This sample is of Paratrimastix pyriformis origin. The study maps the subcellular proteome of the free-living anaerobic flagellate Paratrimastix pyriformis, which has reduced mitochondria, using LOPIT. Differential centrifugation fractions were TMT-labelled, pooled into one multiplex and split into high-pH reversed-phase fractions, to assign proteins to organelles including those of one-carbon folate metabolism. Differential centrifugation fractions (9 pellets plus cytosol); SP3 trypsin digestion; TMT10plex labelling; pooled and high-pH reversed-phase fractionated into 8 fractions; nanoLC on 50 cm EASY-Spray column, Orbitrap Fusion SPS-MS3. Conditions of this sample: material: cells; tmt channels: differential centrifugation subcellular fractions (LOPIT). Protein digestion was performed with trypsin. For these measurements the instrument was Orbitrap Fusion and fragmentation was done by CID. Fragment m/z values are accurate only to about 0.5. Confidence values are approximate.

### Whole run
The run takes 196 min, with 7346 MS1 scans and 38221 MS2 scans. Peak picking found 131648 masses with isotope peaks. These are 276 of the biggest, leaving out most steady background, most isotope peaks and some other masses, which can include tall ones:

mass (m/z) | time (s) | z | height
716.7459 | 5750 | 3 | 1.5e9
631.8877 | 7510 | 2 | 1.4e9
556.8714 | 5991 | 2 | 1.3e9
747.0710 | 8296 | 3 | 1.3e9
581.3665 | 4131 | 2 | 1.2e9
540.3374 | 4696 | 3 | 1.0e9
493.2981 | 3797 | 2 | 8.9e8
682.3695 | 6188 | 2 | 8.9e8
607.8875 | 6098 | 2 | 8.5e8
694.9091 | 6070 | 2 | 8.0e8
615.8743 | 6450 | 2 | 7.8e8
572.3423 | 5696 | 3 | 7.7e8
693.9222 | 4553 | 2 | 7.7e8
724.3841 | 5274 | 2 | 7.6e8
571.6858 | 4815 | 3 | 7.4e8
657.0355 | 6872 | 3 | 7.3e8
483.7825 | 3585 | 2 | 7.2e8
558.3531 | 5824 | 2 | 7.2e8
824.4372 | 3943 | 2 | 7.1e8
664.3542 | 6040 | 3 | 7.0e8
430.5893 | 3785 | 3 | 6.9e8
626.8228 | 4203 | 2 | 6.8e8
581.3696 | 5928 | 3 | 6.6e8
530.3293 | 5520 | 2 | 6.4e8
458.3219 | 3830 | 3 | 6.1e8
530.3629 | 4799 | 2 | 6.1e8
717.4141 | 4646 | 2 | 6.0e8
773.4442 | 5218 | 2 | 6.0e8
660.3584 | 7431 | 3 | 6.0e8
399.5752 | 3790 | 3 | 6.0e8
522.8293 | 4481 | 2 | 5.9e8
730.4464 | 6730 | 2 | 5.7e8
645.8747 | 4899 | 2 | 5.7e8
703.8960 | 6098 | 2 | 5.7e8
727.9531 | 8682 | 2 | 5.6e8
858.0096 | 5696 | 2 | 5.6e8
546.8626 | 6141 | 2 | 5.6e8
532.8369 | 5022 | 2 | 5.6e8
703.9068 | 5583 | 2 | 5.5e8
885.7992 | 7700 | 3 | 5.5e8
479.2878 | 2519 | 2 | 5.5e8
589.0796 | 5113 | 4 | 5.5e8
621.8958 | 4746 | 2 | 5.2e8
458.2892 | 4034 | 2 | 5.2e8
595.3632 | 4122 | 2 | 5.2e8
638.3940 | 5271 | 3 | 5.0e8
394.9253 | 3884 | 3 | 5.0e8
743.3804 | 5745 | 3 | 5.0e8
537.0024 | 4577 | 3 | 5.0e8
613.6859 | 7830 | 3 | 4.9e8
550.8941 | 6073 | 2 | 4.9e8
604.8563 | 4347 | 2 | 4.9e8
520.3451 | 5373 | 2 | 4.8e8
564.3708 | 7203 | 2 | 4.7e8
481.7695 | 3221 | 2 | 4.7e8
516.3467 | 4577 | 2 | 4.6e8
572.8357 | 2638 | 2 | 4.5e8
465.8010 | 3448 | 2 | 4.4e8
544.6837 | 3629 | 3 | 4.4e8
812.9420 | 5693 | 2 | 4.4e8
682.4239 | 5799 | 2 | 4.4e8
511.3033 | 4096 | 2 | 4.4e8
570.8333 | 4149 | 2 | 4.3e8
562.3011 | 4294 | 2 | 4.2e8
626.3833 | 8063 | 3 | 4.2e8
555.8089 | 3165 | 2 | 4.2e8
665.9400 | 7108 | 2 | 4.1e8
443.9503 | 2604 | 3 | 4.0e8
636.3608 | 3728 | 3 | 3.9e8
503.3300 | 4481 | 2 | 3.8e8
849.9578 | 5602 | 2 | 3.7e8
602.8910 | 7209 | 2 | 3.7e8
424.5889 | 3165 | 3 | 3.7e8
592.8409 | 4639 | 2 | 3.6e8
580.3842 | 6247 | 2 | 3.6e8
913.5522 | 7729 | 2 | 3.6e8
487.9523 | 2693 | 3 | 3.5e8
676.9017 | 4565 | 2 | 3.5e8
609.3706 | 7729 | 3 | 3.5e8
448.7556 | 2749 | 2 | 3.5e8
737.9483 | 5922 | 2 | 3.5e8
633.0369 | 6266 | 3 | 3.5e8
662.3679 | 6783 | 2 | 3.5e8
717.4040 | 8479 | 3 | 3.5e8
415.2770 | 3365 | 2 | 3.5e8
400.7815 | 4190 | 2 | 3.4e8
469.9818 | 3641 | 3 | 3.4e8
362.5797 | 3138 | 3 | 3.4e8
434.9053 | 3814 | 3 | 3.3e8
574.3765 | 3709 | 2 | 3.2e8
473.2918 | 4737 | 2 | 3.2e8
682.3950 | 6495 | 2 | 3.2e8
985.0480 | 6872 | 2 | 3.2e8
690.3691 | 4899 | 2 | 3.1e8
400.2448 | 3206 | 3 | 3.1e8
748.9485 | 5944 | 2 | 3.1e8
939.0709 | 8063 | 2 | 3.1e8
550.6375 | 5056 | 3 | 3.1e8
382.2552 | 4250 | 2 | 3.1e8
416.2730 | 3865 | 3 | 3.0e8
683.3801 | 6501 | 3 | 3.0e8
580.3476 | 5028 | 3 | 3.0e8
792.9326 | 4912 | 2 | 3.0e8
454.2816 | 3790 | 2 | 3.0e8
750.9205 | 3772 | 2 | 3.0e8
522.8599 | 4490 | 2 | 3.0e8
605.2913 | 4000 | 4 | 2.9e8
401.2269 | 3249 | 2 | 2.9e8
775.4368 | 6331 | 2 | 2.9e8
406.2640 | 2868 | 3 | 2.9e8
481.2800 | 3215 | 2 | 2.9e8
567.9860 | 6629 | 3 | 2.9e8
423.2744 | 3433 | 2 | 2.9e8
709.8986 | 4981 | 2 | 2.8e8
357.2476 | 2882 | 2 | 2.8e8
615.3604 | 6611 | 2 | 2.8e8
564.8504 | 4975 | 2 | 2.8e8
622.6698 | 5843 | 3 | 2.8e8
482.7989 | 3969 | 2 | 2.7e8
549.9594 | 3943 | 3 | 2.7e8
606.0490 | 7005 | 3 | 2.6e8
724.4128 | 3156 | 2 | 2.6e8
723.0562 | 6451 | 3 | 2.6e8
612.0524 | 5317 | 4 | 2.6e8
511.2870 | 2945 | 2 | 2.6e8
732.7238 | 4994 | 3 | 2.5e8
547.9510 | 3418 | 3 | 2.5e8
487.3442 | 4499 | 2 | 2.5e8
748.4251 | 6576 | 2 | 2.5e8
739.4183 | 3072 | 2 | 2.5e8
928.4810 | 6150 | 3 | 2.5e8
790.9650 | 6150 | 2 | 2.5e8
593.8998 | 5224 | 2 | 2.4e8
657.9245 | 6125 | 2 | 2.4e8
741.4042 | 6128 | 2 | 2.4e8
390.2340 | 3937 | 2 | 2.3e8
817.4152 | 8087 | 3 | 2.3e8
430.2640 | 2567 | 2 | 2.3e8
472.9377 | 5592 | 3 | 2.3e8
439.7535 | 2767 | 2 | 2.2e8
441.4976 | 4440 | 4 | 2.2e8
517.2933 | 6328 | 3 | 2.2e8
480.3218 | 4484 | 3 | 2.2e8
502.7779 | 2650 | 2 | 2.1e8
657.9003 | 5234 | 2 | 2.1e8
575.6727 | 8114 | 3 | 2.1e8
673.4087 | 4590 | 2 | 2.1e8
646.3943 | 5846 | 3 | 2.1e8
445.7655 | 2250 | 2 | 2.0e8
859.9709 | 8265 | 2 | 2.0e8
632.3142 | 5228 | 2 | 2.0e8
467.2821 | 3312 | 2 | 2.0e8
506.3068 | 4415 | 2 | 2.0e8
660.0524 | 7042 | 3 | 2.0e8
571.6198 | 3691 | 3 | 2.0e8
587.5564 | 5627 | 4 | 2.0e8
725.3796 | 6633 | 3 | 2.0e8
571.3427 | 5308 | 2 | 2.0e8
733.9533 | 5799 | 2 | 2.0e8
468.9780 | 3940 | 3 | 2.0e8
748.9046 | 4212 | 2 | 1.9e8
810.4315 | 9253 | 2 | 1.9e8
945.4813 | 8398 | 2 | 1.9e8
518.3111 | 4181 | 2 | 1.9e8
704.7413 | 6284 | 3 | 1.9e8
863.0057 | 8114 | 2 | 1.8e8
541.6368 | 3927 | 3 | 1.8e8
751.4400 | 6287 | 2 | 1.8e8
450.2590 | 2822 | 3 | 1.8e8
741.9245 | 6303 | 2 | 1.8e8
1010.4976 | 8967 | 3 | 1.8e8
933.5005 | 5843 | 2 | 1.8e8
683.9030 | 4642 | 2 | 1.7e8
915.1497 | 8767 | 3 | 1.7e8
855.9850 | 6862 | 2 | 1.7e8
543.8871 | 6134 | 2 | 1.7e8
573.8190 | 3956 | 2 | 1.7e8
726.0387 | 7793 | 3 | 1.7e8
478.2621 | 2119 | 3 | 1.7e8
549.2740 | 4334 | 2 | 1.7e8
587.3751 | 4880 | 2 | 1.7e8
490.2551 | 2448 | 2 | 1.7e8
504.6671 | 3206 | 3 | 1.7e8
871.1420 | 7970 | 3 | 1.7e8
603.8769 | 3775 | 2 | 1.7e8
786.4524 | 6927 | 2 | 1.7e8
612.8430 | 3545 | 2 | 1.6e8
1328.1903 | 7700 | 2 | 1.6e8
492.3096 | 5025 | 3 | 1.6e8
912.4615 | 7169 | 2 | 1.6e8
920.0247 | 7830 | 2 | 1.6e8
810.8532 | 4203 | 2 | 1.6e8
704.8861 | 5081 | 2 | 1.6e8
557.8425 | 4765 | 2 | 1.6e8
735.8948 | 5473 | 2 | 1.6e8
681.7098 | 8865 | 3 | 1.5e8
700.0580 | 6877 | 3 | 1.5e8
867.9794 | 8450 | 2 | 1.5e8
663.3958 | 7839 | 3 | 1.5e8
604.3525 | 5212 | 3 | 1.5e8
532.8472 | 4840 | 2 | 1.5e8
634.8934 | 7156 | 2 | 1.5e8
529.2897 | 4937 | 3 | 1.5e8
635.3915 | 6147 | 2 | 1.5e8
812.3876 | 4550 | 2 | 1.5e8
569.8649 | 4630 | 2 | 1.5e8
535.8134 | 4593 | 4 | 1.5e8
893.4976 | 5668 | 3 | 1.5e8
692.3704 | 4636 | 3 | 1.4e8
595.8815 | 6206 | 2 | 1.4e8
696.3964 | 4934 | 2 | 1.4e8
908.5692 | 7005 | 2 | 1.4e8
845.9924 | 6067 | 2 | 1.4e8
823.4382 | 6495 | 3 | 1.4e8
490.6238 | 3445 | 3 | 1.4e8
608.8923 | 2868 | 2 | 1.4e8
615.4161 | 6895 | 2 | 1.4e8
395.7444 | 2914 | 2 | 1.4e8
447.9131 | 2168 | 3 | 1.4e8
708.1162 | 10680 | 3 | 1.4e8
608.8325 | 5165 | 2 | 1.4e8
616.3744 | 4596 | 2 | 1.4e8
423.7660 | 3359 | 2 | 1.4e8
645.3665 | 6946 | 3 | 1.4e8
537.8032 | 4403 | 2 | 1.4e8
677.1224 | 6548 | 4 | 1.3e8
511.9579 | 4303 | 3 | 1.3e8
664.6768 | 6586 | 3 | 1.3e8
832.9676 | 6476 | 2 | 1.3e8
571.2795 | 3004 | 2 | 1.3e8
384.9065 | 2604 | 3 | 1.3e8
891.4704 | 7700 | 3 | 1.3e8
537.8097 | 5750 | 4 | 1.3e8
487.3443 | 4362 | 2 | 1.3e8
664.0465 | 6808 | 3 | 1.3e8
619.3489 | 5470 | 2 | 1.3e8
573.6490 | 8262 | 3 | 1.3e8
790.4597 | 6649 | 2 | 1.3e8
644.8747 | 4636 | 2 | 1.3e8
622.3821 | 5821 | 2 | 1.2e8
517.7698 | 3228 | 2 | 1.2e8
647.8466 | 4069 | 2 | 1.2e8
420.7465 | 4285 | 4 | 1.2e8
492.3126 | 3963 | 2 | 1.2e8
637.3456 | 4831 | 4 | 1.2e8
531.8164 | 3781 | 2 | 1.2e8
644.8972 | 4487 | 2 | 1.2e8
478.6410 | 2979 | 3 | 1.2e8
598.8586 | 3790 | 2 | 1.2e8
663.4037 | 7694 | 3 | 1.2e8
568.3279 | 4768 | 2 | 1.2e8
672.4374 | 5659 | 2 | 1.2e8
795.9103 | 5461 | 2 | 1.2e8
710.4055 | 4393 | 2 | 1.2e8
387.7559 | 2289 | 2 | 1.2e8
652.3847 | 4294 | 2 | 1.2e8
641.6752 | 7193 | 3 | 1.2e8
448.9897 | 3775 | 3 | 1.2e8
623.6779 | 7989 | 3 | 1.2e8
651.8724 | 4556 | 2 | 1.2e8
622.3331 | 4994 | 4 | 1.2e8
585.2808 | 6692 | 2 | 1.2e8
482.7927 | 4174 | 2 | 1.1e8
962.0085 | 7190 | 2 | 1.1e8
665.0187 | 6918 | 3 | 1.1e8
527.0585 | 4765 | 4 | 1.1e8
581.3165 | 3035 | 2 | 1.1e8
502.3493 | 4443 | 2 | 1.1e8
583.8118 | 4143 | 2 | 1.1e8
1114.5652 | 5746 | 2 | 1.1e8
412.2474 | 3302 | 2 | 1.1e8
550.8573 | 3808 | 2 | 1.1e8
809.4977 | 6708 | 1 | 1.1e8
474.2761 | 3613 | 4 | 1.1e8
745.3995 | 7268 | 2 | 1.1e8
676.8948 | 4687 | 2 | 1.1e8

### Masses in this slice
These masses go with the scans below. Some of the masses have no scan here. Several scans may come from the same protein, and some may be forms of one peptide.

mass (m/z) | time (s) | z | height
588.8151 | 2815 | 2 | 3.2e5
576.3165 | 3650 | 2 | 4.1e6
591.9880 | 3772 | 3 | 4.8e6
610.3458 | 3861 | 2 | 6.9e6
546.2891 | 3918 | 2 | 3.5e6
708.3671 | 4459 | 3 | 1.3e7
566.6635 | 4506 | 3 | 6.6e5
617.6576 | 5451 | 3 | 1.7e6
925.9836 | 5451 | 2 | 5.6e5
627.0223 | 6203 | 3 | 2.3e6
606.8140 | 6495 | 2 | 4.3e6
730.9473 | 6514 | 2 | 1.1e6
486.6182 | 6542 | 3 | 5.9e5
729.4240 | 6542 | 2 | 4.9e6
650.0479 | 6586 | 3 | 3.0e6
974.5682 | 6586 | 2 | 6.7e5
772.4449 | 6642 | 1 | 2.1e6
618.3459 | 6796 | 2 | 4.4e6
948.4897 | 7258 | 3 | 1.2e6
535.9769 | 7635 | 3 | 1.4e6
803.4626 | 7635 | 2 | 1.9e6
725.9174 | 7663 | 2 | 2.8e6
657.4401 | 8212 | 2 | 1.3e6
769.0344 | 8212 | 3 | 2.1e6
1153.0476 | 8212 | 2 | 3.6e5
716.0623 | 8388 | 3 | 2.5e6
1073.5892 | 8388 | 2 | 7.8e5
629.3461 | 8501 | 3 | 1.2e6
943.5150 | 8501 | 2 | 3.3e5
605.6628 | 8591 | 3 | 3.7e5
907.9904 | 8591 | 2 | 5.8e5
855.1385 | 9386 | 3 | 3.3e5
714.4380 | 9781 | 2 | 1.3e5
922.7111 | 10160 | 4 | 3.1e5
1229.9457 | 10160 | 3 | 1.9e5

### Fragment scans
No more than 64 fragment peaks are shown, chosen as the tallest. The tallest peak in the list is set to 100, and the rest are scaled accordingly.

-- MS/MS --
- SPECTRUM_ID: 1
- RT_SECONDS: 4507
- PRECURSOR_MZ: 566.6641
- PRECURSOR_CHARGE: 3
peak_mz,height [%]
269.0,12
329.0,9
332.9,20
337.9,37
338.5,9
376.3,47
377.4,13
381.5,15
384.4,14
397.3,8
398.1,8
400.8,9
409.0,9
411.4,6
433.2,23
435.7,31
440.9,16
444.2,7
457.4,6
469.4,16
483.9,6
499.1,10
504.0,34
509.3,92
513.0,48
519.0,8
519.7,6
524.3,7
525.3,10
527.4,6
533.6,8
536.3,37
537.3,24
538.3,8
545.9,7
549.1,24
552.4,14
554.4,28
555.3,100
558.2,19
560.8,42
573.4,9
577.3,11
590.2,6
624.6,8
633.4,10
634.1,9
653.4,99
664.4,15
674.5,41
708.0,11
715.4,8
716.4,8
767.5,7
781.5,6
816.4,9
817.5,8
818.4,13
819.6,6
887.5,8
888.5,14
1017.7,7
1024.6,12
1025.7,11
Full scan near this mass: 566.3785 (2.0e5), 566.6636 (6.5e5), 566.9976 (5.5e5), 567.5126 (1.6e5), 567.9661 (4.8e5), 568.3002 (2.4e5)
Putative IDs:
#1 [TMT6plex]-HGIMVLGSPGSGK[TMT6plex]: 99%
From: Dynein heavy chain 8 (PAPYR_5947, A0ABQ8ULL9)
Peaks accounted for:
337.9 → y5++
376.3 → y1
377.4 → y1 13C
381.5 → y6++
384.4 → b5++
433.2 → y2
440.9 → b6++
457.4 → y8-H2O++
469.4 → b7++
504.0 → b8-H2O++
509.3 → a3
513.0 → b8++
552.4 → b9-H2O++
560.8 → p-H2O+++
577.3 → y4
590.2 → b10++
624.6 → b11-H2O++
633.4 → b11++
674.5 → y5
767.5 → b5
818.4 → y7
819.6 → y7 13C
1024.6 → b8

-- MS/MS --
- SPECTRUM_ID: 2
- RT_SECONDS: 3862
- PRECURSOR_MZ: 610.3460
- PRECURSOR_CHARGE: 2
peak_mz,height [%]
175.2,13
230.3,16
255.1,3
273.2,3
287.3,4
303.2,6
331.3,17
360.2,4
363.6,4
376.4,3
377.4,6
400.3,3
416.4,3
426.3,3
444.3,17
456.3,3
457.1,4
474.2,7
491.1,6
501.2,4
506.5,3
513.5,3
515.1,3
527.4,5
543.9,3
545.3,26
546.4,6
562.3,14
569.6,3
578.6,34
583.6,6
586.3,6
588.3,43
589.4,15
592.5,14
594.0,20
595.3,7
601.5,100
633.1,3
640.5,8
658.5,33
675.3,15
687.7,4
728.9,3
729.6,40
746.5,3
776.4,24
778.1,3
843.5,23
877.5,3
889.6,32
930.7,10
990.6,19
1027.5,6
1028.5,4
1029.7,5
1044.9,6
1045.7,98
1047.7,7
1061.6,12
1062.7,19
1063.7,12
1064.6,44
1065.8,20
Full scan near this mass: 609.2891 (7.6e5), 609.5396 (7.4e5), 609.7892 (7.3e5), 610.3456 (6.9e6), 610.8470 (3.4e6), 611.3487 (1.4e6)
Putative IDs:
#1 [TMT6plex]-TLTLANSDR: 99%
From: Dynein heavy chain 8 (PAPYR_5947, A0ABQ8ULL9)
Peaks accounted for:
175.2 → y1
303.2 → a1
331.3 → b1
360.2 → y3-NH3
377.4 → y3
416.4 → a2
426.3 → b2-H2O
444.3 → b2
474.2 → y4-NH3
491.1 → y4
527.4 → b3-H2O
545.3 → b3
546.4 → b3 13C
562.3 → y5
601.5 → p-H2O++
640.5 → b4-H2O
658.5 → b4
675.3 → y6
729.6 → b5
776.4 → y7
843.5 → b6
889.6 → y8
930.7 → b7
1027.5 → b8-H2O
1045.7 → b8

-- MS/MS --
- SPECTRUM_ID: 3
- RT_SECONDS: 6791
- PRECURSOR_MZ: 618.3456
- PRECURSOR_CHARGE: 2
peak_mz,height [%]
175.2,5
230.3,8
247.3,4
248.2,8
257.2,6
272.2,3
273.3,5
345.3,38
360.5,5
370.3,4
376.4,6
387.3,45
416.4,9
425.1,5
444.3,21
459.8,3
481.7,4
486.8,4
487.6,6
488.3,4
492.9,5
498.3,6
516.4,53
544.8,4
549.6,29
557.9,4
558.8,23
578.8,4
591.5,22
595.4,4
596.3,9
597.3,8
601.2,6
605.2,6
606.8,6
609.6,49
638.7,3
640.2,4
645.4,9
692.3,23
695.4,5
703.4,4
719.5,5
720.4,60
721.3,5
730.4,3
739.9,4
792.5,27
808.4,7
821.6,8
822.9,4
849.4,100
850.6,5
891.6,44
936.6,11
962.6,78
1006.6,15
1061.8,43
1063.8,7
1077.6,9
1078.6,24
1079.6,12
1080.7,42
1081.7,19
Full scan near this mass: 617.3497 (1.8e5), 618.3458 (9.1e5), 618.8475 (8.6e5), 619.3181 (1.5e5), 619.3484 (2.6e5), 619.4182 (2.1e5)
Putative IDs:
#1 [TMT6plex]-DVFEELVR: 99%
From: Dynein heavy chain 8 (PAPYR_5947, A0ABQ8ULL9)
Peaks accounted for:
175.2 → y1
257.2 → y2-NH3
345.3 → b1
370.3 → y3-NH3
387.3 → y3
416.4 → a2
444.3 → b2
516.4 → y4
591.5 → b3
609.6 → p-H2O++
645.4 → y5
720.4 → b4
721.3 → b4 13C
792.5 → y6
849.4 → b5
850.6 → b5 13C
891.6 → y7
962.6 → b6
1061.8 → b7

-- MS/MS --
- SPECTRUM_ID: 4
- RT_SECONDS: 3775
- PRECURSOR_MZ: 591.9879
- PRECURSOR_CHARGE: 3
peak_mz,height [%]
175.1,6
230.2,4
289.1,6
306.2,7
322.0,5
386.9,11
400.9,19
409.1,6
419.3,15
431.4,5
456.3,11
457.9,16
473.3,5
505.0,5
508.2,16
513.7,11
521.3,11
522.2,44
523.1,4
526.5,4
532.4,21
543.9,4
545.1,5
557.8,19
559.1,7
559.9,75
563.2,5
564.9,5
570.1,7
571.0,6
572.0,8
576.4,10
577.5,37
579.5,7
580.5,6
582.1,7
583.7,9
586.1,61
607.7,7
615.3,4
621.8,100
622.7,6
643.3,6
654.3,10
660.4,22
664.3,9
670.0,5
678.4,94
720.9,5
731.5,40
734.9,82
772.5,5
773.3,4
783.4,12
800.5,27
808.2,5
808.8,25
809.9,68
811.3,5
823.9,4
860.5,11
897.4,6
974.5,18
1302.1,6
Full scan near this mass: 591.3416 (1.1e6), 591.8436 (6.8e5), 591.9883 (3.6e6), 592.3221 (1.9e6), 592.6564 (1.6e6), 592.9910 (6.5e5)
Putative IDs:
#1 [TMT6plex]-SRPTENEAQILMR: 99%
From: Dynein heavy chain 8 (PAPYR_5947, A0ABQ8ULL9)
Peaks accounted for:
175.1 → y1
306.2 → y2
400.9 → b5++
419.3 → y3
456.3 → b2-NH3
457.9 → b6++
473.3 → b2
513.7 → b7-NH3++ or b7-H2O++
522.2 → b7++
532.4 → y4
557.8 → b8++
586.1 → p-H2O+++
621.8 → b9++
654.3 → b4-NH3
660.4 → y5
678.4 → b10++
731.5 → y6
734.9 → b11++
772.5 → a5
783.4 → b5-NH3
800.5 → b5 or b12++
860.5 → y7
974.5 → y8

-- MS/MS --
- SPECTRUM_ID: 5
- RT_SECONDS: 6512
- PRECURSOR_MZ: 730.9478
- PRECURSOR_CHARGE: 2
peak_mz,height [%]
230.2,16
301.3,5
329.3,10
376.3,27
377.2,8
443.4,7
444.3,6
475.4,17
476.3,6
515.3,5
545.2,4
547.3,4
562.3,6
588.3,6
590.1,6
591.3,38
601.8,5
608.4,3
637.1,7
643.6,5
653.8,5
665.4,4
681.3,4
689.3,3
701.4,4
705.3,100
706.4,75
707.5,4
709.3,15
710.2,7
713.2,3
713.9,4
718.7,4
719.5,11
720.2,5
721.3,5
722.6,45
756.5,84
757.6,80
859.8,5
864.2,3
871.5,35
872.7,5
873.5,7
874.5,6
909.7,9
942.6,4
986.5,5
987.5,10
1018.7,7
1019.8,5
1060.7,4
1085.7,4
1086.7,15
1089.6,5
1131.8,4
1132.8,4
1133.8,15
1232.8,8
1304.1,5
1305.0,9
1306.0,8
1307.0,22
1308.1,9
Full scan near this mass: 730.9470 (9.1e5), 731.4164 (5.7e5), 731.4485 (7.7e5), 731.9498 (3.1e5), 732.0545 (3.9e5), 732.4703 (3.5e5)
Putative IDs:
#1 [TMT6plex]-VNFDPAIVK[TMT6plex]: 99%
From: Dynein heavy chain 8 (PAPYR_5947, A0ABQ8ULL9)
Peaks accounted for:
301.3 → a1
329.3 → b1
376.3 → y1
377.2 → y1 13C
443.4 → b2
475.4 → y2
476.3 → y2 13C
562.3 → a3
705.3 → b4
756.5 → y5
871.5 → y6
872.7 → y6 13C
873.5 → b6
986.5 → b7
1018.7 → y7
1019.8 → y7 13C
1085.7 → b8
1132.8 → y8

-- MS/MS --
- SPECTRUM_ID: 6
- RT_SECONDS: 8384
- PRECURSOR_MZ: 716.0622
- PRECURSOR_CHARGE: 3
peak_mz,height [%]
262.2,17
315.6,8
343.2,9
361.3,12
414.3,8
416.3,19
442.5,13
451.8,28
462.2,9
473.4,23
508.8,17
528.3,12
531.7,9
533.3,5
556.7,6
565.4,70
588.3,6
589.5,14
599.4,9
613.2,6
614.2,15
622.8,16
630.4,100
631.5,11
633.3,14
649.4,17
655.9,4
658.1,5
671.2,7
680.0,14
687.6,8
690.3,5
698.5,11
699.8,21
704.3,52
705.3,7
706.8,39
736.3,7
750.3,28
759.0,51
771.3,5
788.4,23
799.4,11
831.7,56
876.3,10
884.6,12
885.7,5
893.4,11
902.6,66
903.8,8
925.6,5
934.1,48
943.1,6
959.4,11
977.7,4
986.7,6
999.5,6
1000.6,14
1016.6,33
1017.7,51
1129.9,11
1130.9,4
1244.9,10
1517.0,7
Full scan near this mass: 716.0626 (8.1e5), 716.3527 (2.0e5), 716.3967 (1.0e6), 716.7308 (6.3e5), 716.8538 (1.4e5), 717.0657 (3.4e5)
Putative IDs:
#1 [TMT6plex]-LVFEIANLDNASPATVSR: 99%
From: Dynein heavy chain 8 (PAPYR_5947, A0ABQ8ULL9)
Peaks accounted for:
262.2 → y2
343.2 → b1 or y3-H2O
361.3 → y3
414.3 → a2
416.3 → b5++
442.5 → b2
451.8 → y9++
462.2 → y4
533.3 → y5
565.4 → b8++ or y11++
589.5 → b3
622.8 → y12++ or b9++
630.4 → y6
631.5 → y6 13C
649.4 → y13-H2O++
671.2 → b10-H2O++
680.0 → b10++
706.8 → b11-H2O++
759.0 → b12++
788.4 → y8
831.7 → b5
884.6 → b6-H2O or b15-H2O++
893.4 → b15++ or y17-H2O++
934.1 → b16-H2O++
943.1 → b16++
977.7 → b17-H2O++
986.7 → b17++
1000.6 → y10-NH3
1016.6 → b7
1017.7 → y10
1129.9 → b8
1130.9 → b8 13C
1244.9 → b9 or y12
1517.0 → b12

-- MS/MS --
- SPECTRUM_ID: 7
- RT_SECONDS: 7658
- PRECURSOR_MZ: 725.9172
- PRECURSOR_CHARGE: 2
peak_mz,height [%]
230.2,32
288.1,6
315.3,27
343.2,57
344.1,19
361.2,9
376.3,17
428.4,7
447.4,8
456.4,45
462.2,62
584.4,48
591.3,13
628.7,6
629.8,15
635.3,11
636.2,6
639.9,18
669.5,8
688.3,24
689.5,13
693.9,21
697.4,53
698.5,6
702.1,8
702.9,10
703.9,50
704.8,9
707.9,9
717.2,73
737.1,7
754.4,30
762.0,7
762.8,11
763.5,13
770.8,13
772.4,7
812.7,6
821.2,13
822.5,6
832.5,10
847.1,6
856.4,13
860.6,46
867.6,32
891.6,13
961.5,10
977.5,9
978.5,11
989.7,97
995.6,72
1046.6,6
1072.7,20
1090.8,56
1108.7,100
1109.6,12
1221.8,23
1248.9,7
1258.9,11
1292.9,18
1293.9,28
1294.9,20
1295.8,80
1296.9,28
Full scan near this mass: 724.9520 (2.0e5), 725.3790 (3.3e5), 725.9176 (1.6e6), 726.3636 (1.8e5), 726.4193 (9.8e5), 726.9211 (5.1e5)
Putative IDs:
#1 [TMT6plex]-LIQLYETWR: 99%
From: Dynein heavy chain 8 (PAPYR_5947, A0ABQ8ULL9)
Peaks accounted for:
315.3 → a1
343.2 → b1 or y2-H2O
361.2 → y2
428.4 → a2
456.4 → b2
462.2 → y3
584.4 → b3
591.3 → y4
669.5 → a4
697.4 → b4
698.5 → b4 13C
717.2 → p-H2O++
754.4 → y5
860.6 → b5
867.6 → y6
977.5 → y7-H2O
978.5 → y7-NH3
989.7 → b6
995.6 → y7
1072.7 → b7-H2O
1090.8 → b7
1108.7 → y8
1109.6 → y8 13C
1248.9 → a8

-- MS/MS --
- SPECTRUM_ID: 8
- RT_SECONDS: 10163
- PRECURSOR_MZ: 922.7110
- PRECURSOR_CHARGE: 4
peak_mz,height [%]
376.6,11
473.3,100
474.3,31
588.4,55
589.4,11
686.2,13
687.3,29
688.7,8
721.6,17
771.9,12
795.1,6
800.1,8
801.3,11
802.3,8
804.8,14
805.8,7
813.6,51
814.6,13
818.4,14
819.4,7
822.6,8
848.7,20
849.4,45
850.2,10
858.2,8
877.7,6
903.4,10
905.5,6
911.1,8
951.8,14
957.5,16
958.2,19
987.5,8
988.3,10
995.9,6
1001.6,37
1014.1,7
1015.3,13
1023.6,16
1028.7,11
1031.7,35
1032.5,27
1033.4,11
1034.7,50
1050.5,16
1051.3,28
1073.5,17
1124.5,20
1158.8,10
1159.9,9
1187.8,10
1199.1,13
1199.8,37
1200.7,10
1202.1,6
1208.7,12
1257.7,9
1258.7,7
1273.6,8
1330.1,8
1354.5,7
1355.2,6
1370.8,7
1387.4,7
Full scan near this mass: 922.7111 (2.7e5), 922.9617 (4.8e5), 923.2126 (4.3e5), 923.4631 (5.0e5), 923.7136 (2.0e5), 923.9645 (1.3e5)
Putative IDs:
#1 [TMT6plex]-DNLQLSMPEIATTAEGQADTVYEYMVDPK[TMT6plex]: 99%
From: Dynein heavy chain 8 (PAPYR_5947, A0ABQ8ULL9)
Peaks accounted for:
473.3 → y2
474.3 → y2 13C
588.4 → y3
589.4 → y3 13C
687.3 → y4
721.6 → b11++
795.1 → y11++
813.6 → b5
814.6 → b5 13C
818.4 → y5
819.4 → y5 13C
822.6 → b13++
858.2 → b14++
987.5 → y15++
1014.1 → y16-H2O++
1015.3 → b17++
1031.7 → b7
1032.5 → b7 13C
1050.5 → b18++
1073.5 → y17++
1124.5 → y18++
1158.8 → b20++
1199.1 → b21-H2O++
1257.7 → b9
1258.7 → b9 13C
1273.6 → y8
1370.8 → b10

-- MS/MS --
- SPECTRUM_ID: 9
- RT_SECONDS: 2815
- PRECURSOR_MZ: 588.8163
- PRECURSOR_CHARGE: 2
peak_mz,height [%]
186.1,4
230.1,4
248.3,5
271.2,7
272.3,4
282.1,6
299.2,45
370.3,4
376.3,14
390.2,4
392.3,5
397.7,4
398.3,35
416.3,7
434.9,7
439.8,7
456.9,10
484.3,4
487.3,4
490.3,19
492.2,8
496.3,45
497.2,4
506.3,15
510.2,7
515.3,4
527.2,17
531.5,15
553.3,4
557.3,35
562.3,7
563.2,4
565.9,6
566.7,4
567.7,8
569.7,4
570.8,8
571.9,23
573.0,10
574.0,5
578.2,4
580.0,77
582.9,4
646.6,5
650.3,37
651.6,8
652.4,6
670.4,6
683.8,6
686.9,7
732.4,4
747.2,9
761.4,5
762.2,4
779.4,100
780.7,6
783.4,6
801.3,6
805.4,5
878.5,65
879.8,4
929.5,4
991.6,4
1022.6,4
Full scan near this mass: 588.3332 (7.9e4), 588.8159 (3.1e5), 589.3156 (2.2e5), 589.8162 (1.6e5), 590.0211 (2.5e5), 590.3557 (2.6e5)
Putative IDs:
#1 NALVEC[Carbamidomethyl]NK[TMT6plex]: 99%
From: Dynein heavy chain 8 (PAPYR_5947, A0ABQ8ULL9)
Peaks accounted for:
186.1 → b2
271.2 → a3
282.1 → b3-NH3
299.2 → b3
370.3 → a4
376.3 → y1
398.3 → b4
439.8 → y5++
490.3 → y2
496.3 → y6++
510.2 → b5-NH3
527.2 → b5
580.0 → p-H2O++
650.3 → y3
670.4 → b6-NH3
761.4 → y4-H2O
779.4 → y4
783.4 → b7-H2O
801.3 → b7
878.5 → y5
991.6 → y6

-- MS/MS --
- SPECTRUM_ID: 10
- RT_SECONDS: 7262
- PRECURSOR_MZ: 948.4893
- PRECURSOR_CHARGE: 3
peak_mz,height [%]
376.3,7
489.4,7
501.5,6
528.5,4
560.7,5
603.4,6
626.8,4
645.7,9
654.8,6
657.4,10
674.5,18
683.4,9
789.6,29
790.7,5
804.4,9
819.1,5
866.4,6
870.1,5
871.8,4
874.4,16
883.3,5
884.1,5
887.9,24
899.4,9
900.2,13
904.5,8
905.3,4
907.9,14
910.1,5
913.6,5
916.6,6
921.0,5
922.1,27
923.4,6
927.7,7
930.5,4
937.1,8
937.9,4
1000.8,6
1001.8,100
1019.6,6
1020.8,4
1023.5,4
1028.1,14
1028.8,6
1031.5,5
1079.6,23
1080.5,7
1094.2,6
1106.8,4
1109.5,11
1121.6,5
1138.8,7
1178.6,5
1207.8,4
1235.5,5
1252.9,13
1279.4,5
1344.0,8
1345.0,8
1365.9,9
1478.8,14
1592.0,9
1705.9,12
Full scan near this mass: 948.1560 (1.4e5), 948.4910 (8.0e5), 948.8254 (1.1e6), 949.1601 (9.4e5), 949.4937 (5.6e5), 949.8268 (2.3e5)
Putative IDs:
#1 [TMT6plex]-GIQEFC[Carbamidomethyl]DQTGLINHPDWNLK[TMT6plex]: 99%
From: Dynein heavy chain 8 (PAPYR_5947, A0ABQ8ULL9)
Peaks accounted for:
376.3 → y1
489.4 → y2
501.5 → y6++
528.5 → b3
603.4 → y3
657.4 → b4
683.4 → b10++ or y9++
789.6 → y4
790.7 → y4 13C
804.4 → b5
819.1 → y12++
874.4 → y13-H2O++ or y13-NH3++
883.3 → y13++
904.5 → y5
905.3 → y5 13C
922.1 → b14++
1001.8 → y6
1028.1 → b16++
1079.6 → b7
1080.5 → b7 13C
1094.2 → y16++
1138.8 → y7
1207.8 → b8
1252.9 → y8
1279.4 → y19++
1365.9 → y9
1478.8 → b11 or y10
1592.0 → b12
1705.9 → b13

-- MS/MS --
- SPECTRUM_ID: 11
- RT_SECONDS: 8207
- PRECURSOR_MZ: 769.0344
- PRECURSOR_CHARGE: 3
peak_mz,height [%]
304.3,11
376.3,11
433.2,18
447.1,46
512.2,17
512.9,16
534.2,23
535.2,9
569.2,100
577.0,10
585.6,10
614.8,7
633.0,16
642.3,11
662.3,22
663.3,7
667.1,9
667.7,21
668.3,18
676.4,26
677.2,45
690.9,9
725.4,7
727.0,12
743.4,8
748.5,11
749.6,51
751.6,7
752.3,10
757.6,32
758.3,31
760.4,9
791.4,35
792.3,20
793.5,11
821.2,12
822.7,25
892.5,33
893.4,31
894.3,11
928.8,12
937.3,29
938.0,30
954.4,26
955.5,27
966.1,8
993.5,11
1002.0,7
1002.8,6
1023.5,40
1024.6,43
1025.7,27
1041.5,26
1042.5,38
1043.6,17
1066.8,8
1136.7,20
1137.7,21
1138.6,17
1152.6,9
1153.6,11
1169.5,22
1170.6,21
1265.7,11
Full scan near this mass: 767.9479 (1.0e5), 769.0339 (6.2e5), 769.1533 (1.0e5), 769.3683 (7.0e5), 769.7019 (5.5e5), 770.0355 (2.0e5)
Putative IDs:
#1 [TMT6plex]-IDAYEAMIQSYEQTEER: 99%
From: Dynein heavy chain 8 (PAPYR_5947, A0ABQ8ULL9)
Peaks accounted for:
304.3 → y2
433.2 → y3
534.2 → y4
535.2 → y4 13C
569.2 → b8++
585.6 → y9++
633.0 → b9++ or y10-H2O++
642.3 → y10++
662.3 → y5
663.3 → y5 13C
676.4 → b10++
791.4 → y6
792.3 → y6 13C
822.7 → b12++
892.5 → b6
937.3 → b14++ or y7-NH3
954.4 → y7
1023.5 → b7
1041.5 → y8
1136.7 → b8
1169.5 → y9

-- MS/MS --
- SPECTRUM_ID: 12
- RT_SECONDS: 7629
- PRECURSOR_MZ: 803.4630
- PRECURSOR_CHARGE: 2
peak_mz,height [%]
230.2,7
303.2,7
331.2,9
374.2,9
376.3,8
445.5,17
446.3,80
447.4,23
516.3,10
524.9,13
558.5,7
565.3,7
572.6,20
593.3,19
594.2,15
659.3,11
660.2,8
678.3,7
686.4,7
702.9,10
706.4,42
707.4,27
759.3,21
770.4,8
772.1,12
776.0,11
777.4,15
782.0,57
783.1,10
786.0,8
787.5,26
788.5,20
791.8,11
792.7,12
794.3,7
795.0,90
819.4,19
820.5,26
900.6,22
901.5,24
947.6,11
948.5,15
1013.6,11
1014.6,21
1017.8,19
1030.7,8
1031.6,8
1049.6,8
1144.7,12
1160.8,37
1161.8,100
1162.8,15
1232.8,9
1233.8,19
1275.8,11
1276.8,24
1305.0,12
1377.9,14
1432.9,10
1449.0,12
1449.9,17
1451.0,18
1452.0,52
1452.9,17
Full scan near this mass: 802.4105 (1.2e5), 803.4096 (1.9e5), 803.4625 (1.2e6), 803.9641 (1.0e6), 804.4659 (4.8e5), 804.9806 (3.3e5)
Putative IDs:
#1 [TMT6plex]-TDFLIQTLAAQR: 99%
From: Dynein heavy chain 8 (PAPYR_5947, A0ABQ8ULL9)
Peaks accounted for:
331.2 → b1
374.2 → y3
445.5 → y4
446.3 → b2
447.4 → b2 13C
558.5 → y5
565.3 → a3
593.3 → b3
659.3 → y6
678.3 → a4
706.4 → b4
770.4 → y7-NH3
787.5 → y7
819.4 → b5
900.6 → y8
947.6 → b6
1013.6 → y9
1030.7 → b7-H2O
1031.6 → b7-NH3
1144.7 → b8-NH3
1160.8 → y10
1161.8 → b8
1162.8 → b8 13C
1232.8 → b9
1275.8 → y11

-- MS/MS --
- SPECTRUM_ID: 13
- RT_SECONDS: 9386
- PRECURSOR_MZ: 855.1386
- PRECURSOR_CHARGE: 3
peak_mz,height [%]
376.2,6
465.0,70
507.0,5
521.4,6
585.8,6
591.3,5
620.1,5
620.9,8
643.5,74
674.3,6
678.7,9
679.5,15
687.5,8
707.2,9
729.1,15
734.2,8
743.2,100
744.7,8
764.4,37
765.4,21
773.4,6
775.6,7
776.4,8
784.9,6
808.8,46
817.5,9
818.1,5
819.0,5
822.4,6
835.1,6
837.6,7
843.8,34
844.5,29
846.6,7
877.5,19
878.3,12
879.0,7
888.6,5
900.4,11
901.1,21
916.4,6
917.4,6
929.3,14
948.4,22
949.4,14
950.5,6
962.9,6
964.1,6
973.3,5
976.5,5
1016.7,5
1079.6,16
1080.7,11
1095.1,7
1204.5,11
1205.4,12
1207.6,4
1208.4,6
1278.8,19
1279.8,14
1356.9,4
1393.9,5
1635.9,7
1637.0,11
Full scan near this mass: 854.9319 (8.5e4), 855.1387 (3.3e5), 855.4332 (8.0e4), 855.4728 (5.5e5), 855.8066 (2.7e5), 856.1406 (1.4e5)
Putative IDs:
#1 [TMT6plex]-LK[TMT6plex]LDLEDAQMALGSLMSNR: 99%
From: Dynein heavy chain 8 (PAPYR_5947, A0ABQ8ULL9)
Peaks accounted for:
376.2 → y3
465.0 → b4++
521.4 → b5++
585.8 → b6++
643.5 → b7++
678.7 → b8++
707.2 → y6
743.2 → b9++
764.4 → y7
765.4 → y7 13C
808.8 → b10++
835.1 → b11-H2O++
843.8 → b11++
877.5 → y8
878.3 → y8 13C
900.4 → b12++
929.3 → b13++
948.4 → y9
949.4 → y9 13C
1079.6 → y10
1080.7 → y10 13C
1207.6 → y11
1356.9 → b8

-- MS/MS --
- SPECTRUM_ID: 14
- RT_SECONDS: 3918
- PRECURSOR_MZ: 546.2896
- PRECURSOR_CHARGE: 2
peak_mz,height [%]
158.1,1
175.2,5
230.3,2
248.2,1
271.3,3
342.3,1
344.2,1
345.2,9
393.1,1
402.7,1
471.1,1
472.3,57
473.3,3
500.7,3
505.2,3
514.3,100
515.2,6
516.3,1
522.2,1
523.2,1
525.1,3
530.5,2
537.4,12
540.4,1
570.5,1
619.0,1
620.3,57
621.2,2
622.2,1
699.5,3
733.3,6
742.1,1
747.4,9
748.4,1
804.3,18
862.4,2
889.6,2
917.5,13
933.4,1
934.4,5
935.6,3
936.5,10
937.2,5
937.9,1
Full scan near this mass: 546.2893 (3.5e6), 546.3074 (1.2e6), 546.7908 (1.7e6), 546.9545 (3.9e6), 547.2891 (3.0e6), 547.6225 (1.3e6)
Putative IDs:
#1 [TMT6plex]-DC[Carbamidomethyl]DLALR: 99%
From: Dynein heavy chain 8 (PAPYR_5947, A0ABQ8ULL9)
Peaks accounted for:
175.2 → y1
271.3 → y2-NH3
345.2 → b1
472.3 → y4
473.3 → y4 13C
505.2 → b2
537.4 → p-H2O++
620.3 → b3
621.2 → b3 13C
733.3 → b4
747.4 → y6
748.4 → y6 13C
804.3 → b5
917.5 → b6

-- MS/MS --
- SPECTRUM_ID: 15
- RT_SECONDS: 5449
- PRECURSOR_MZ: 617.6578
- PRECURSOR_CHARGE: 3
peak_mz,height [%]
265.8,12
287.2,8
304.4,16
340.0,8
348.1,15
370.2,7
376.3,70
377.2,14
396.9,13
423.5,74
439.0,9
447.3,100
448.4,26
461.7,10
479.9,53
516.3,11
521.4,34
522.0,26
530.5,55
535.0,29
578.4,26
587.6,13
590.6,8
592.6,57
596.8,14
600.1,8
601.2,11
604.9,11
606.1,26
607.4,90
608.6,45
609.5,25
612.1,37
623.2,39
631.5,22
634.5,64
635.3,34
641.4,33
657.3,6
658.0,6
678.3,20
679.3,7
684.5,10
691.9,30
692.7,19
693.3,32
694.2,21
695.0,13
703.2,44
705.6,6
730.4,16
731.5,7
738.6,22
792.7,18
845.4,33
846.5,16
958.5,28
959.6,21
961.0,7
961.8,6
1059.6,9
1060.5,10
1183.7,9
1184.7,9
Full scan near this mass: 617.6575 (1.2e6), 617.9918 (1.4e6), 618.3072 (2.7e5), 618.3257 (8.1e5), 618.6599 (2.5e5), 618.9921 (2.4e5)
Putative IDs:
#1 [TMT6plex]-EEIEDITNAC[Carbamidomethyl]AK[TMT6plex]: 99%
From: Dynein heavy chain 8 (PAPYR_5947, A0ABQ8ULL9)
Peaks accounted for:
304.4 → y3++
340.0 → y4++
376.3 → y1
377.2 → y1 13C
396.9 → y5++
447.3 → y2
448.4 → y2 13C
479.9 → b6++
521.4 → b7-H2O++
530.5 → b7++
578.4 → b8-H2O++
587.6 → b8++
601.2 → b3
607.4 → y3
623.2 → b9++
678.3 → y4
679.3 → y4 13C
703.2 → b10++
730.4 → b4
731.5 → b4 13C
845.4 → b5
846.5 → b5 13C
958.5 → b6
959.6 → b6 13C
1059.6 → b7

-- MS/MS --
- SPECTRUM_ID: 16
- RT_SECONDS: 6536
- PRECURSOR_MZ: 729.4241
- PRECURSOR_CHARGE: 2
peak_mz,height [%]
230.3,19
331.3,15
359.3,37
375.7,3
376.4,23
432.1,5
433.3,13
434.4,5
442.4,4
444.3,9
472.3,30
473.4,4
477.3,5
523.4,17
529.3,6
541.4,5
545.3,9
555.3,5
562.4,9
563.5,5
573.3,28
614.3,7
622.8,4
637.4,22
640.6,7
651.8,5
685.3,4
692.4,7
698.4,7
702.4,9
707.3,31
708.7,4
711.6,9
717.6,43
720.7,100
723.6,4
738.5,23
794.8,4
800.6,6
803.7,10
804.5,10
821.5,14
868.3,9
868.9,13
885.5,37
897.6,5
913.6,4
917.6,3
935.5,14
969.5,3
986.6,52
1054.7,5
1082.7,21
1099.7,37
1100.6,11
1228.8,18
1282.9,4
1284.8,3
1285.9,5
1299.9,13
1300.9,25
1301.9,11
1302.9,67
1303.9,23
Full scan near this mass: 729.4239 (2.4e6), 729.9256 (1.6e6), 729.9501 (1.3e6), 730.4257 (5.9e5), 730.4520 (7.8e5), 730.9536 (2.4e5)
Putative IDs:
#1 [TMT6plex]-ELTFTNFK[TMT6plex]: 99%
From: Dynein heavy chain 8 (PAPYR_5947, A0ABQ8ULL9)
Peaks accounted for:
331.3 → a1
359.3 → b1
376.4 → y1
444.3 → a2
472.3 → b2
473.4 → b2 13C
523.4 → y2
541.4 → y7-H2O++
545.3 → a3
555.3 → b3-H2O
573.3 → b3
637.4 → y3
692.4 → a4
702.4 → b4-H2O
720.7 → p-H2O++
738.5 → y4
821.5 → b5
885.5 → y5
917.6 → b6-H2O
935.5 → b6
969.5 → y6-NH3
986.6 → y6
1054.7 → a7
1082.7 → b7 or y7-NH3
1099.7 → y7
1100.6 → y7 13C

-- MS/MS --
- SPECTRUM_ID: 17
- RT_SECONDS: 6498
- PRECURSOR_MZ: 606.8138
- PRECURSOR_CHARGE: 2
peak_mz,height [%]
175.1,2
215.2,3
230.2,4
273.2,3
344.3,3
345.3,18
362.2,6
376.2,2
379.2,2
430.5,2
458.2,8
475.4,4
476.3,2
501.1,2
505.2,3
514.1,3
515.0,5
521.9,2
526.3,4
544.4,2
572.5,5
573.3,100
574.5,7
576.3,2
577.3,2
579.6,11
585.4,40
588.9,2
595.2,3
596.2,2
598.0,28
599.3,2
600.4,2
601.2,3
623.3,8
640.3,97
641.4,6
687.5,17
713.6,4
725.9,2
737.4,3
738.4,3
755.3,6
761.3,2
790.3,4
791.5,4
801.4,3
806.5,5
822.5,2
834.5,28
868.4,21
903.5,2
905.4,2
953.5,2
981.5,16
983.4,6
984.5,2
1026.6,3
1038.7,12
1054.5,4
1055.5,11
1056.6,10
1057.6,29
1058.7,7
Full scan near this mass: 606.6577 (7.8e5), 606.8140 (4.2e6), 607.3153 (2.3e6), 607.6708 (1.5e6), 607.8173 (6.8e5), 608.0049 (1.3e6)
Putative IDs:
#1 [TMT6plex]-DLDNFFGR: 99%
From: Dynein heavy chain 8 (PAPYR_5947, A0ABQ8ULL9)
Peaks accounted for:
175.1 → y1
215.2 → y2-NH3
345.3 → b1
362.2 → y3-NH3
379.2 → y3
458.2 → b2
526.3 → y4
573.3 → b3
598.0 → p-H2O++
623.3 → y5-NH3
640.3 → y5
641.4 → y5 13C
687.5 → b4
737.4 → y6-H2O
738.4 → y6-NH3
755.3 → y6
806.5 → a5
834.5 → b5
868.4 → y7
953.5 → a6
981.5 → b6
1038.7 → b7

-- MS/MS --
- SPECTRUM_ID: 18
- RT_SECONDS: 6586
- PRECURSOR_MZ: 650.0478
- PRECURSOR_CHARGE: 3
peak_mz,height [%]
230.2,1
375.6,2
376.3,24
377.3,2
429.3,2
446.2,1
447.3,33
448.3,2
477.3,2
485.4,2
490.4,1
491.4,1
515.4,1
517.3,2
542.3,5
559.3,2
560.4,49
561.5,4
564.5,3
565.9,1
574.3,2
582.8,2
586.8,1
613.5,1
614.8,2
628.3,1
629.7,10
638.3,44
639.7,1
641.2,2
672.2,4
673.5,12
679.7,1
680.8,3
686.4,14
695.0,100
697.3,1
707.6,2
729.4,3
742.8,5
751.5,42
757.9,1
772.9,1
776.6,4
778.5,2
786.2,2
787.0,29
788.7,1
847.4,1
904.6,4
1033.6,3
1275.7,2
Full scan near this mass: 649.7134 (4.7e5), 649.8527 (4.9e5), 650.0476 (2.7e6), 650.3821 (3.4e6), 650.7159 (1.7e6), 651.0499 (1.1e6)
Putative IDs:
#1 [TMT6plex]-LAASGFQENQILAK[TMT6plex]: 99%
From: Dynein heavy chain 8 (PAPYR_5947, A0ABQ8ULL9)
Peaks accounted for:
376.3 → y1
377.3 → y1 13C
447.3 → y2
448.3 → y2 13C
485.4 → b3
517.3 → b8++
542.3 → y3-H2O
560.4 → y3
561.5 → y3 13C
574.3 → b9++
629.7 → b10-H2O++
638.3 → b10++
673.5 → y4
686.4 → b11-H2O++ or b11-NH3++
695.0 → b11++
751.5 → b12++
776.6 → b6
787.0 → b13++
904.6 → b7
1033.6 → b8
1275.7 → b10

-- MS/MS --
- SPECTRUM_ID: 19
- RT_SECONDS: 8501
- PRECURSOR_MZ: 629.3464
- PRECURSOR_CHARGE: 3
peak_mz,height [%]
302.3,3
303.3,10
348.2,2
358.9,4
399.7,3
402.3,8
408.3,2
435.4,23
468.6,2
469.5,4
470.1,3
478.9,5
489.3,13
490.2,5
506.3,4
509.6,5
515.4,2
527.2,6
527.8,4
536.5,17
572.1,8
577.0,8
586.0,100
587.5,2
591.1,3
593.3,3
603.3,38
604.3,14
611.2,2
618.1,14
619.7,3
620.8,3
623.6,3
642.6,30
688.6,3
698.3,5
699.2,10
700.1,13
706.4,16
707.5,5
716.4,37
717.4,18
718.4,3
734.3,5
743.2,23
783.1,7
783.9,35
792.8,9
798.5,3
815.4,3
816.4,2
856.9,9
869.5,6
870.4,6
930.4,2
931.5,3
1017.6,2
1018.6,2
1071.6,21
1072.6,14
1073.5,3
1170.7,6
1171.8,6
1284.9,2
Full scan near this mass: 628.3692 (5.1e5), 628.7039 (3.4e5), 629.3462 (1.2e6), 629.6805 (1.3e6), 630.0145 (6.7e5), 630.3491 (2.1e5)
Putative IDs:
#1 [TMT6plex]-LYSLYSDVINSVQR: 99%
From: Dynein heavy chain 8 (PAPYR_5947, A0ABQ8ULL9)
Peaks accounted for:
302.3 → y5++
303.3 → y2
358.9 → y6++
402.3 → y3
435.4 → b5++
489.3 → y4
490.2 → y4 13C
506.3 → b2
536.5 → b7++
586.0 → b8++
593.3 → b3
603.3 → y5
604.3 → y5 13C
642.6 → b9++
698.3 → y6-H2O
699.2 → b10++ or y6-NH3
706.4 → b4
707.5 → b4 13C
716.4 → y6
717.4 → y6 13C
743.2 → b11++
792.8 → b12++
815.4 → y7
856.9 → b13++
869.5 → b5
930.4 → y8
1017.6 → y9
1071.6 → b7
1072.6 → b7 13C
1170.7 → b8

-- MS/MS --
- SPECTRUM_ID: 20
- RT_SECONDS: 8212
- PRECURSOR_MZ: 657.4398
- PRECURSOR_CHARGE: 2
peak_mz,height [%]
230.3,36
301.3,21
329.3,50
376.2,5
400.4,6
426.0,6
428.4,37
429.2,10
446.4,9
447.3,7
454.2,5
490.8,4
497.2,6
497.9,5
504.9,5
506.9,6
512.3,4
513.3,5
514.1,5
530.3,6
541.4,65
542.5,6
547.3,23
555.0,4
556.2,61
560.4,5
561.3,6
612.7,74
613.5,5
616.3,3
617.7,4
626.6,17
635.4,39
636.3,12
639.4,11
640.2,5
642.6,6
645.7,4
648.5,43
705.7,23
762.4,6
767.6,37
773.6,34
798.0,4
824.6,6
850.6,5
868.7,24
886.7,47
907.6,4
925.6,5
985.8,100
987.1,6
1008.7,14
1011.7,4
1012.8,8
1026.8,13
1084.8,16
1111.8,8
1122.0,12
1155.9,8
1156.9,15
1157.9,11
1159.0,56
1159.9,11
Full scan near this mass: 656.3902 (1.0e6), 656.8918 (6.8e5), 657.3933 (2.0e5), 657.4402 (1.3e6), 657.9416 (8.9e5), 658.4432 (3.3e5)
Putative IDs:
#1 [TMT6plex]-VVLLLTGTLR: 99%
From: Dynein heavy chain 8 (PAPYR_5947, A0ABQ8ULL9)
Peaks accounted for:
301.3 → a1
329.3 → b1
400.4 → a2
428.4 → b2
429.2 → b2 13C
446.4 → y4
530.3 → y5-NH3
541.4 → b3
542.5 → b3 13C
547.3 → y5
626.6 → a4
648.5 → p-H2O++
767.6 → b5
773.6 → y7
850.6 → b6-H2O
868.7 → b6
886.7 → y8
907.6 → b7-H2O
925.6 → b7
985.8 → y9
1008.7 → b8-H2O
1026.8 → b8
1111.8 → a9

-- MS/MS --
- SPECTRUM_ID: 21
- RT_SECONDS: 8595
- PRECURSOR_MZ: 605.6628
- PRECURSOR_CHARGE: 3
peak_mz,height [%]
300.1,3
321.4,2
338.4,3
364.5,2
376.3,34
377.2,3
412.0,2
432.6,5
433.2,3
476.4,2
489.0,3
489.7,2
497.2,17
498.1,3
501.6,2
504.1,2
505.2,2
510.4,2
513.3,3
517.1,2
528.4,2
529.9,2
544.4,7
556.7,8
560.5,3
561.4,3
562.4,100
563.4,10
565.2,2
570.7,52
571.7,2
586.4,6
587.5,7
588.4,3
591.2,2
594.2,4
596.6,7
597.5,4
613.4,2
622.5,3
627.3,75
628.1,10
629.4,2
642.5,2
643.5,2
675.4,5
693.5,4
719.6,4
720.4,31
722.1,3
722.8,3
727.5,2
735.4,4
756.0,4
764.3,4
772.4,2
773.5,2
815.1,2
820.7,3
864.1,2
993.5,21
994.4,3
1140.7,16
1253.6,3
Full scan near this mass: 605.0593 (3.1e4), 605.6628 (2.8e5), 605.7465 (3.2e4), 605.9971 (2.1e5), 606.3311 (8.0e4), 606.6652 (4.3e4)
Putative IDs:
#1 [TMT6plex]-DYNLEEFIWK[TMT6plex]: 99%
From: Dynein heavy chain 8 (PAPYR_5947, A0ABQ8ULL9)
Peaks accounted for:
376.3 → y1
377.2 → y1 13C
476.4 → y5++
497.2 → b6++
544.4 → y2-H2O
562.4 → y2
563.4 → y2 13C
570.7 → b7++
622.5 → b3
627.3 → b8++
675.4 → y3
720.4 → b9++
735.4 → b4
993.5 → b6
994.4 → b6 13C
1140.7 → b7
1253.6 → b8

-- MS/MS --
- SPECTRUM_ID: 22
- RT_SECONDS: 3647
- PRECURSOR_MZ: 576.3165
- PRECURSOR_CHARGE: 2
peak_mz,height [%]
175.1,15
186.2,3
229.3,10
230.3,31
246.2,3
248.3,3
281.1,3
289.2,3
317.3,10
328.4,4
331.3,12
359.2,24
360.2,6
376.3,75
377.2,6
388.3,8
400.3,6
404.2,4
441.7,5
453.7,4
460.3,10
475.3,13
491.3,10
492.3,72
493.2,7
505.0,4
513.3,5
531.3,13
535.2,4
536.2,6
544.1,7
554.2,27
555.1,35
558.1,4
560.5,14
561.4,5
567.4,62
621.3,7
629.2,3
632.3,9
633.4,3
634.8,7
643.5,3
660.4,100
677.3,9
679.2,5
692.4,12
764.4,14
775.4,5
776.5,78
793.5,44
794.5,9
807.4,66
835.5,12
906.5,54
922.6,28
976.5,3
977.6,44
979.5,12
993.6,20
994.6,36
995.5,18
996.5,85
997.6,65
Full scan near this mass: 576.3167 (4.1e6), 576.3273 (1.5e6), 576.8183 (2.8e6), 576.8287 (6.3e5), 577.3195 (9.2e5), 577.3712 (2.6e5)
Putative IDs:
#1 [TMT6plex]-ETAEFVAR: 99%
From: Dynein heavy chain 8 (PAPYR_5947, A0ABQ8ULL9)
Peaks accounted for:
175.1 → y1
246.2 → y2
331.3 → a1
359.2 → b1
360.2 → b1 13C
388.3 → y7-H2O++
460.3 → b2
475.3 → y4-NH3
492.3 → y4
493.2 → y4 13C
513.3 → b3-H2O
531.3 → b3
567.4 → p-H2O++
621.3 → y5
660.4 → b4
692.4 → y6
775.4 → y7-H2O
776.5 → y7-NH3
793.5 → y7
794.5 → y7 13C
807.4 → b5
906.5 → b6
977.6 → b7

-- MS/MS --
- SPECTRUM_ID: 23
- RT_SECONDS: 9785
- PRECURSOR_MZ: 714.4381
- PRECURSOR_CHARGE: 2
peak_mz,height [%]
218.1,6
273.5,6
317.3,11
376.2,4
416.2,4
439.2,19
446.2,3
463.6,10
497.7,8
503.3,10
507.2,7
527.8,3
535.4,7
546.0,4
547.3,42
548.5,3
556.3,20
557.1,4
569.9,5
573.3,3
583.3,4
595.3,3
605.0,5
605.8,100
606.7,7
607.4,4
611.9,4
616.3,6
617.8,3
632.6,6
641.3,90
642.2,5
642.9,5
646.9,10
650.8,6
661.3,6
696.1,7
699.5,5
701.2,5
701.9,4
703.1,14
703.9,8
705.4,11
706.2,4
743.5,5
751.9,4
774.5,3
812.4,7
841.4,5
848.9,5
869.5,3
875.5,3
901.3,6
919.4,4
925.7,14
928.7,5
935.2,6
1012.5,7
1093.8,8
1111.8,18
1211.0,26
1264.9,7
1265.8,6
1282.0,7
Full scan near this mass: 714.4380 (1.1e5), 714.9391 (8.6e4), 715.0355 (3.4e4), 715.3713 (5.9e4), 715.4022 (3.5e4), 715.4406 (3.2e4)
Putative IDs:
#1 [TMT6plex]-IELQVLSVVAQ: 99%
From: Dynein heavy chain 8 (PAPYR_5947, A0ABQ8ULL9)
Peaks accounted for:
218.1 → y2
317.3 → y3
416.2 → y4
503.3 → y5
616.3 → y6
705.4 → p-H2O++
812.4 → b5
925.7 → b6
1093.8 → b8-H2O
1111.8 → b8
1211.0 → b9
1264.9 → b10-NH3
1265.8 → b10-NH3 13C
1282.0 → b10

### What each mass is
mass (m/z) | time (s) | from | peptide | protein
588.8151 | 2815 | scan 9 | NALVEC[Carbamidomethyl]NK[TMT6plex] | Dynein heavy chain 8 (A0ABQ8ULL9)
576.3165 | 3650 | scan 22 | [TMT6plex]-ETAEFVAR | Dynein heavy chain 8 (A0ABQ8ULL9)
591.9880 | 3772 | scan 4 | [TMT6plex]-SRPTENEAQILMR | Dynein heavy chain 8 (A0ABQ8ULL9)
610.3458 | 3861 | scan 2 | [TMT6plex]-TLTLANSDR | Dynein heavy chain 8 (A0ABQ8ULL9)
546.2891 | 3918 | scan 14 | [TMT6plex]-DC[Carbamidomethyl]DLALR | Dynein heavy chain 8 (A0ABQ8ULL9)
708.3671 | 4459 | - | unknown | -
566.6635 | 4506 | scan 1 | [TMT6plex]-HGIMVLGSPGSGK[TMT6plex] | Dynein heavy chain 8 (A0ABQ8ULL9)
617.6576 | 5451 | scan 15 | [TMT6plex]-EEIEDITNAC[Carbamidomethyl]AK[TMT6plex] | Dynein heavy chain 8 (A0ABQ8ULL9)
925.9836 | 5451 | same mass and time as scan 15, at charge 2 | [TMT6plex]-EEIEDITNAC[Carbamidomethyl]AK[TMT6plex] | Dynein heavy chain 8 (A0ABQ8ULL9)
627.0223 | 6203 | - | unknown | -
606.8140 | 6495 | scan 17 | [TMT6plex]-DLDNFFGR | Dynein heavy chain 8 (A0ABQ8ULL9)
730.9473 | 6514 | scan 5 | [TMT6plex]-VNFDPAIVK[TMT6plex] | Dynein heavy chain 8 (A0ABQ8ULL9)
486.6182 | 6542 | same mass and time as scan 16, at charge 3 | [TMT6plex]-ELTFTNFK[TMT6plex] | Dynein heavy chain 8 (A0ABQ8ULL9)
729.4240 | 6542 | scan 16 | [TMT6plex]-ELTFTNFK[TMT6plex] | Dynein heavy chain 8 (A0ABQ8ULL9)
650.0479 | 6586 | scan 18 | [TMT6plex]-LAASGFQENQILAK[TMT6plex] | Dynein heavy chain 8 (A0ABQ8ULL9)
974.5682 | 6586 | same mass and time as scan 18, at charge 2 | [TMT6plex]-LAASGFQENQILAK[TMT6plex] | Dynein heavy chain 8 (A0ABQ8ULL9)
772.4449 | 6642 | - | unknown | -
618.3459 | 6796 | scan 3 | [TMT6plex]-DVFEELVR | Dynein heavy chain 8 (A0ABQ8ULL9)
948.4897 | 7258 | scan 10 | [TMT6plex]-GIQEFC[Carbamidomethyl]DQTGLINHPDWNLK[TMT6plex] | Dynein heavy chain 8 (A0ABQ8ULL9)
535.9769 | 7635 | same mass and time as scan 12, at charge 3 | [TMT6plex]-TDFLIQTLAAQR | Dynein heavy chain 8 (A0ABQ8ULL9)
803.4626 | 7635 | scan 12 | [TMT6plex]-TDFLIQTLAAQR | Dynein heavy chain 8 (A0ABQ8ULL9)
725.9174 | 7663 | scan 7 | [TMT6plex]-LIQLYETWR | Dynein heavy chain 8 (A0ABQ8ULL9)
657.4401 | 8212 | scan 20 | [TMT6plex]-VVLLLTGTLR | Dynein heavy chain 8 (A0ABQ8ULL9)
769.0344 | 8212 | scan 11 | [TMT6plex]-IDAYEAMIQSYEQTEER | Dynein heavy chain 8 (A0ABQ8ULL9)
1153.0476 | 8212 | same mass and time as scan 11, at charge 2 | [TMT6plex]-IDAYEAMIQSYEQTEER | Dynein heavy chain 8 (A0ABQ8ULL9)
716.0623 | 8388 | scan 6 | [TMT6plex]-LVFEIANLDNASPATVSR | Dynein heavy chain 8 (A0ABQ8ULL9)
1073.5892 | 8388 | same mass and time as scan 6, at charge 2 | [TMT6plex]-LVFEIANLDNASPATVSR | Dynein heavy chain 8 (A0ABQ8ULL9)
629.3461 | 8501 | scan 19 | [TMT6plex]-LYSLYSDVINSVQR | Dynein heavy chain 8 (A0ABQ8ULL9)
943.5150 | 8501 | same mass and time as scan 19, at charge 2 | [TMT6plex]-LYSLYSDVINSVQR | Dynein heavy chain 8 (A0ABQ8ULL9)
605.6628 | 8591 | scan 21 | [TMT6plex]-DYNLEEFIWK[TMT6plex] | Dynein heavy chain 8 (A0ABQ8ULL9)
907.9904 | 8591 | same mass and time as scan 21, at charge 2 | [TMT6plex]-DYNLEEFIWK[TMT6plex] | Dynein heavy chain 8 (A0ABQ8ULL9)
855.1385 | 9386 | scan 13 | [TMT6plex]-LK[TMT6plex]LDLEDAQMALGSLMSNR | Dynein heavy chain 8 (A0ABQ8ULL9)
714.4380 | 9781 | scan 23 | [TMT6plex]-IELQVLSVVAQ | Dynein heavy chain 8 (A0ABQ8ULL9)
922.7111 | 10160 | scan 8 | [TMT6plex]-DNLQLSMPEIATTAEGQADTVYEYMVDPK[TMT6plex] | Dynein heavy chain 8 (A0ABQ8ULL9)
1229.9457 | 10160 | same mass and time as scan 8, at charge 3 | [TMT6plex]-DNLQLSMPEIATTAEGQADTVYEYMVDPK[TMT6plex] | Dynein heavy chain 8 (A0ABQ8ULL9)

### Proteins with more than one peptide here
- Scans 1, 2, 3, 4, 5, 6, 7, 8, 9, 10, 11, 12, 13, 14, 15, 16, 17, 18, 19, 20, 21, 22 and 23: 23 peptides of Dynein heavy chain 8 (PAPYR_5947, A0ABQ8ULL9). These scans cover residues 209-217, 513-520, 530-539, 566-573, 577-593, 862-875, 1006-1017, 1036-1043, 1059-1077, 1291-1300, 1317-1323, 1330-1337, 1374-1381, 1513-1523, 1595-1608, 1647-1659, 1701-1729, 1732-1744, 1833-1841, 1850-1867, 2073-2101 and 2138-2149 of its 4255 residues.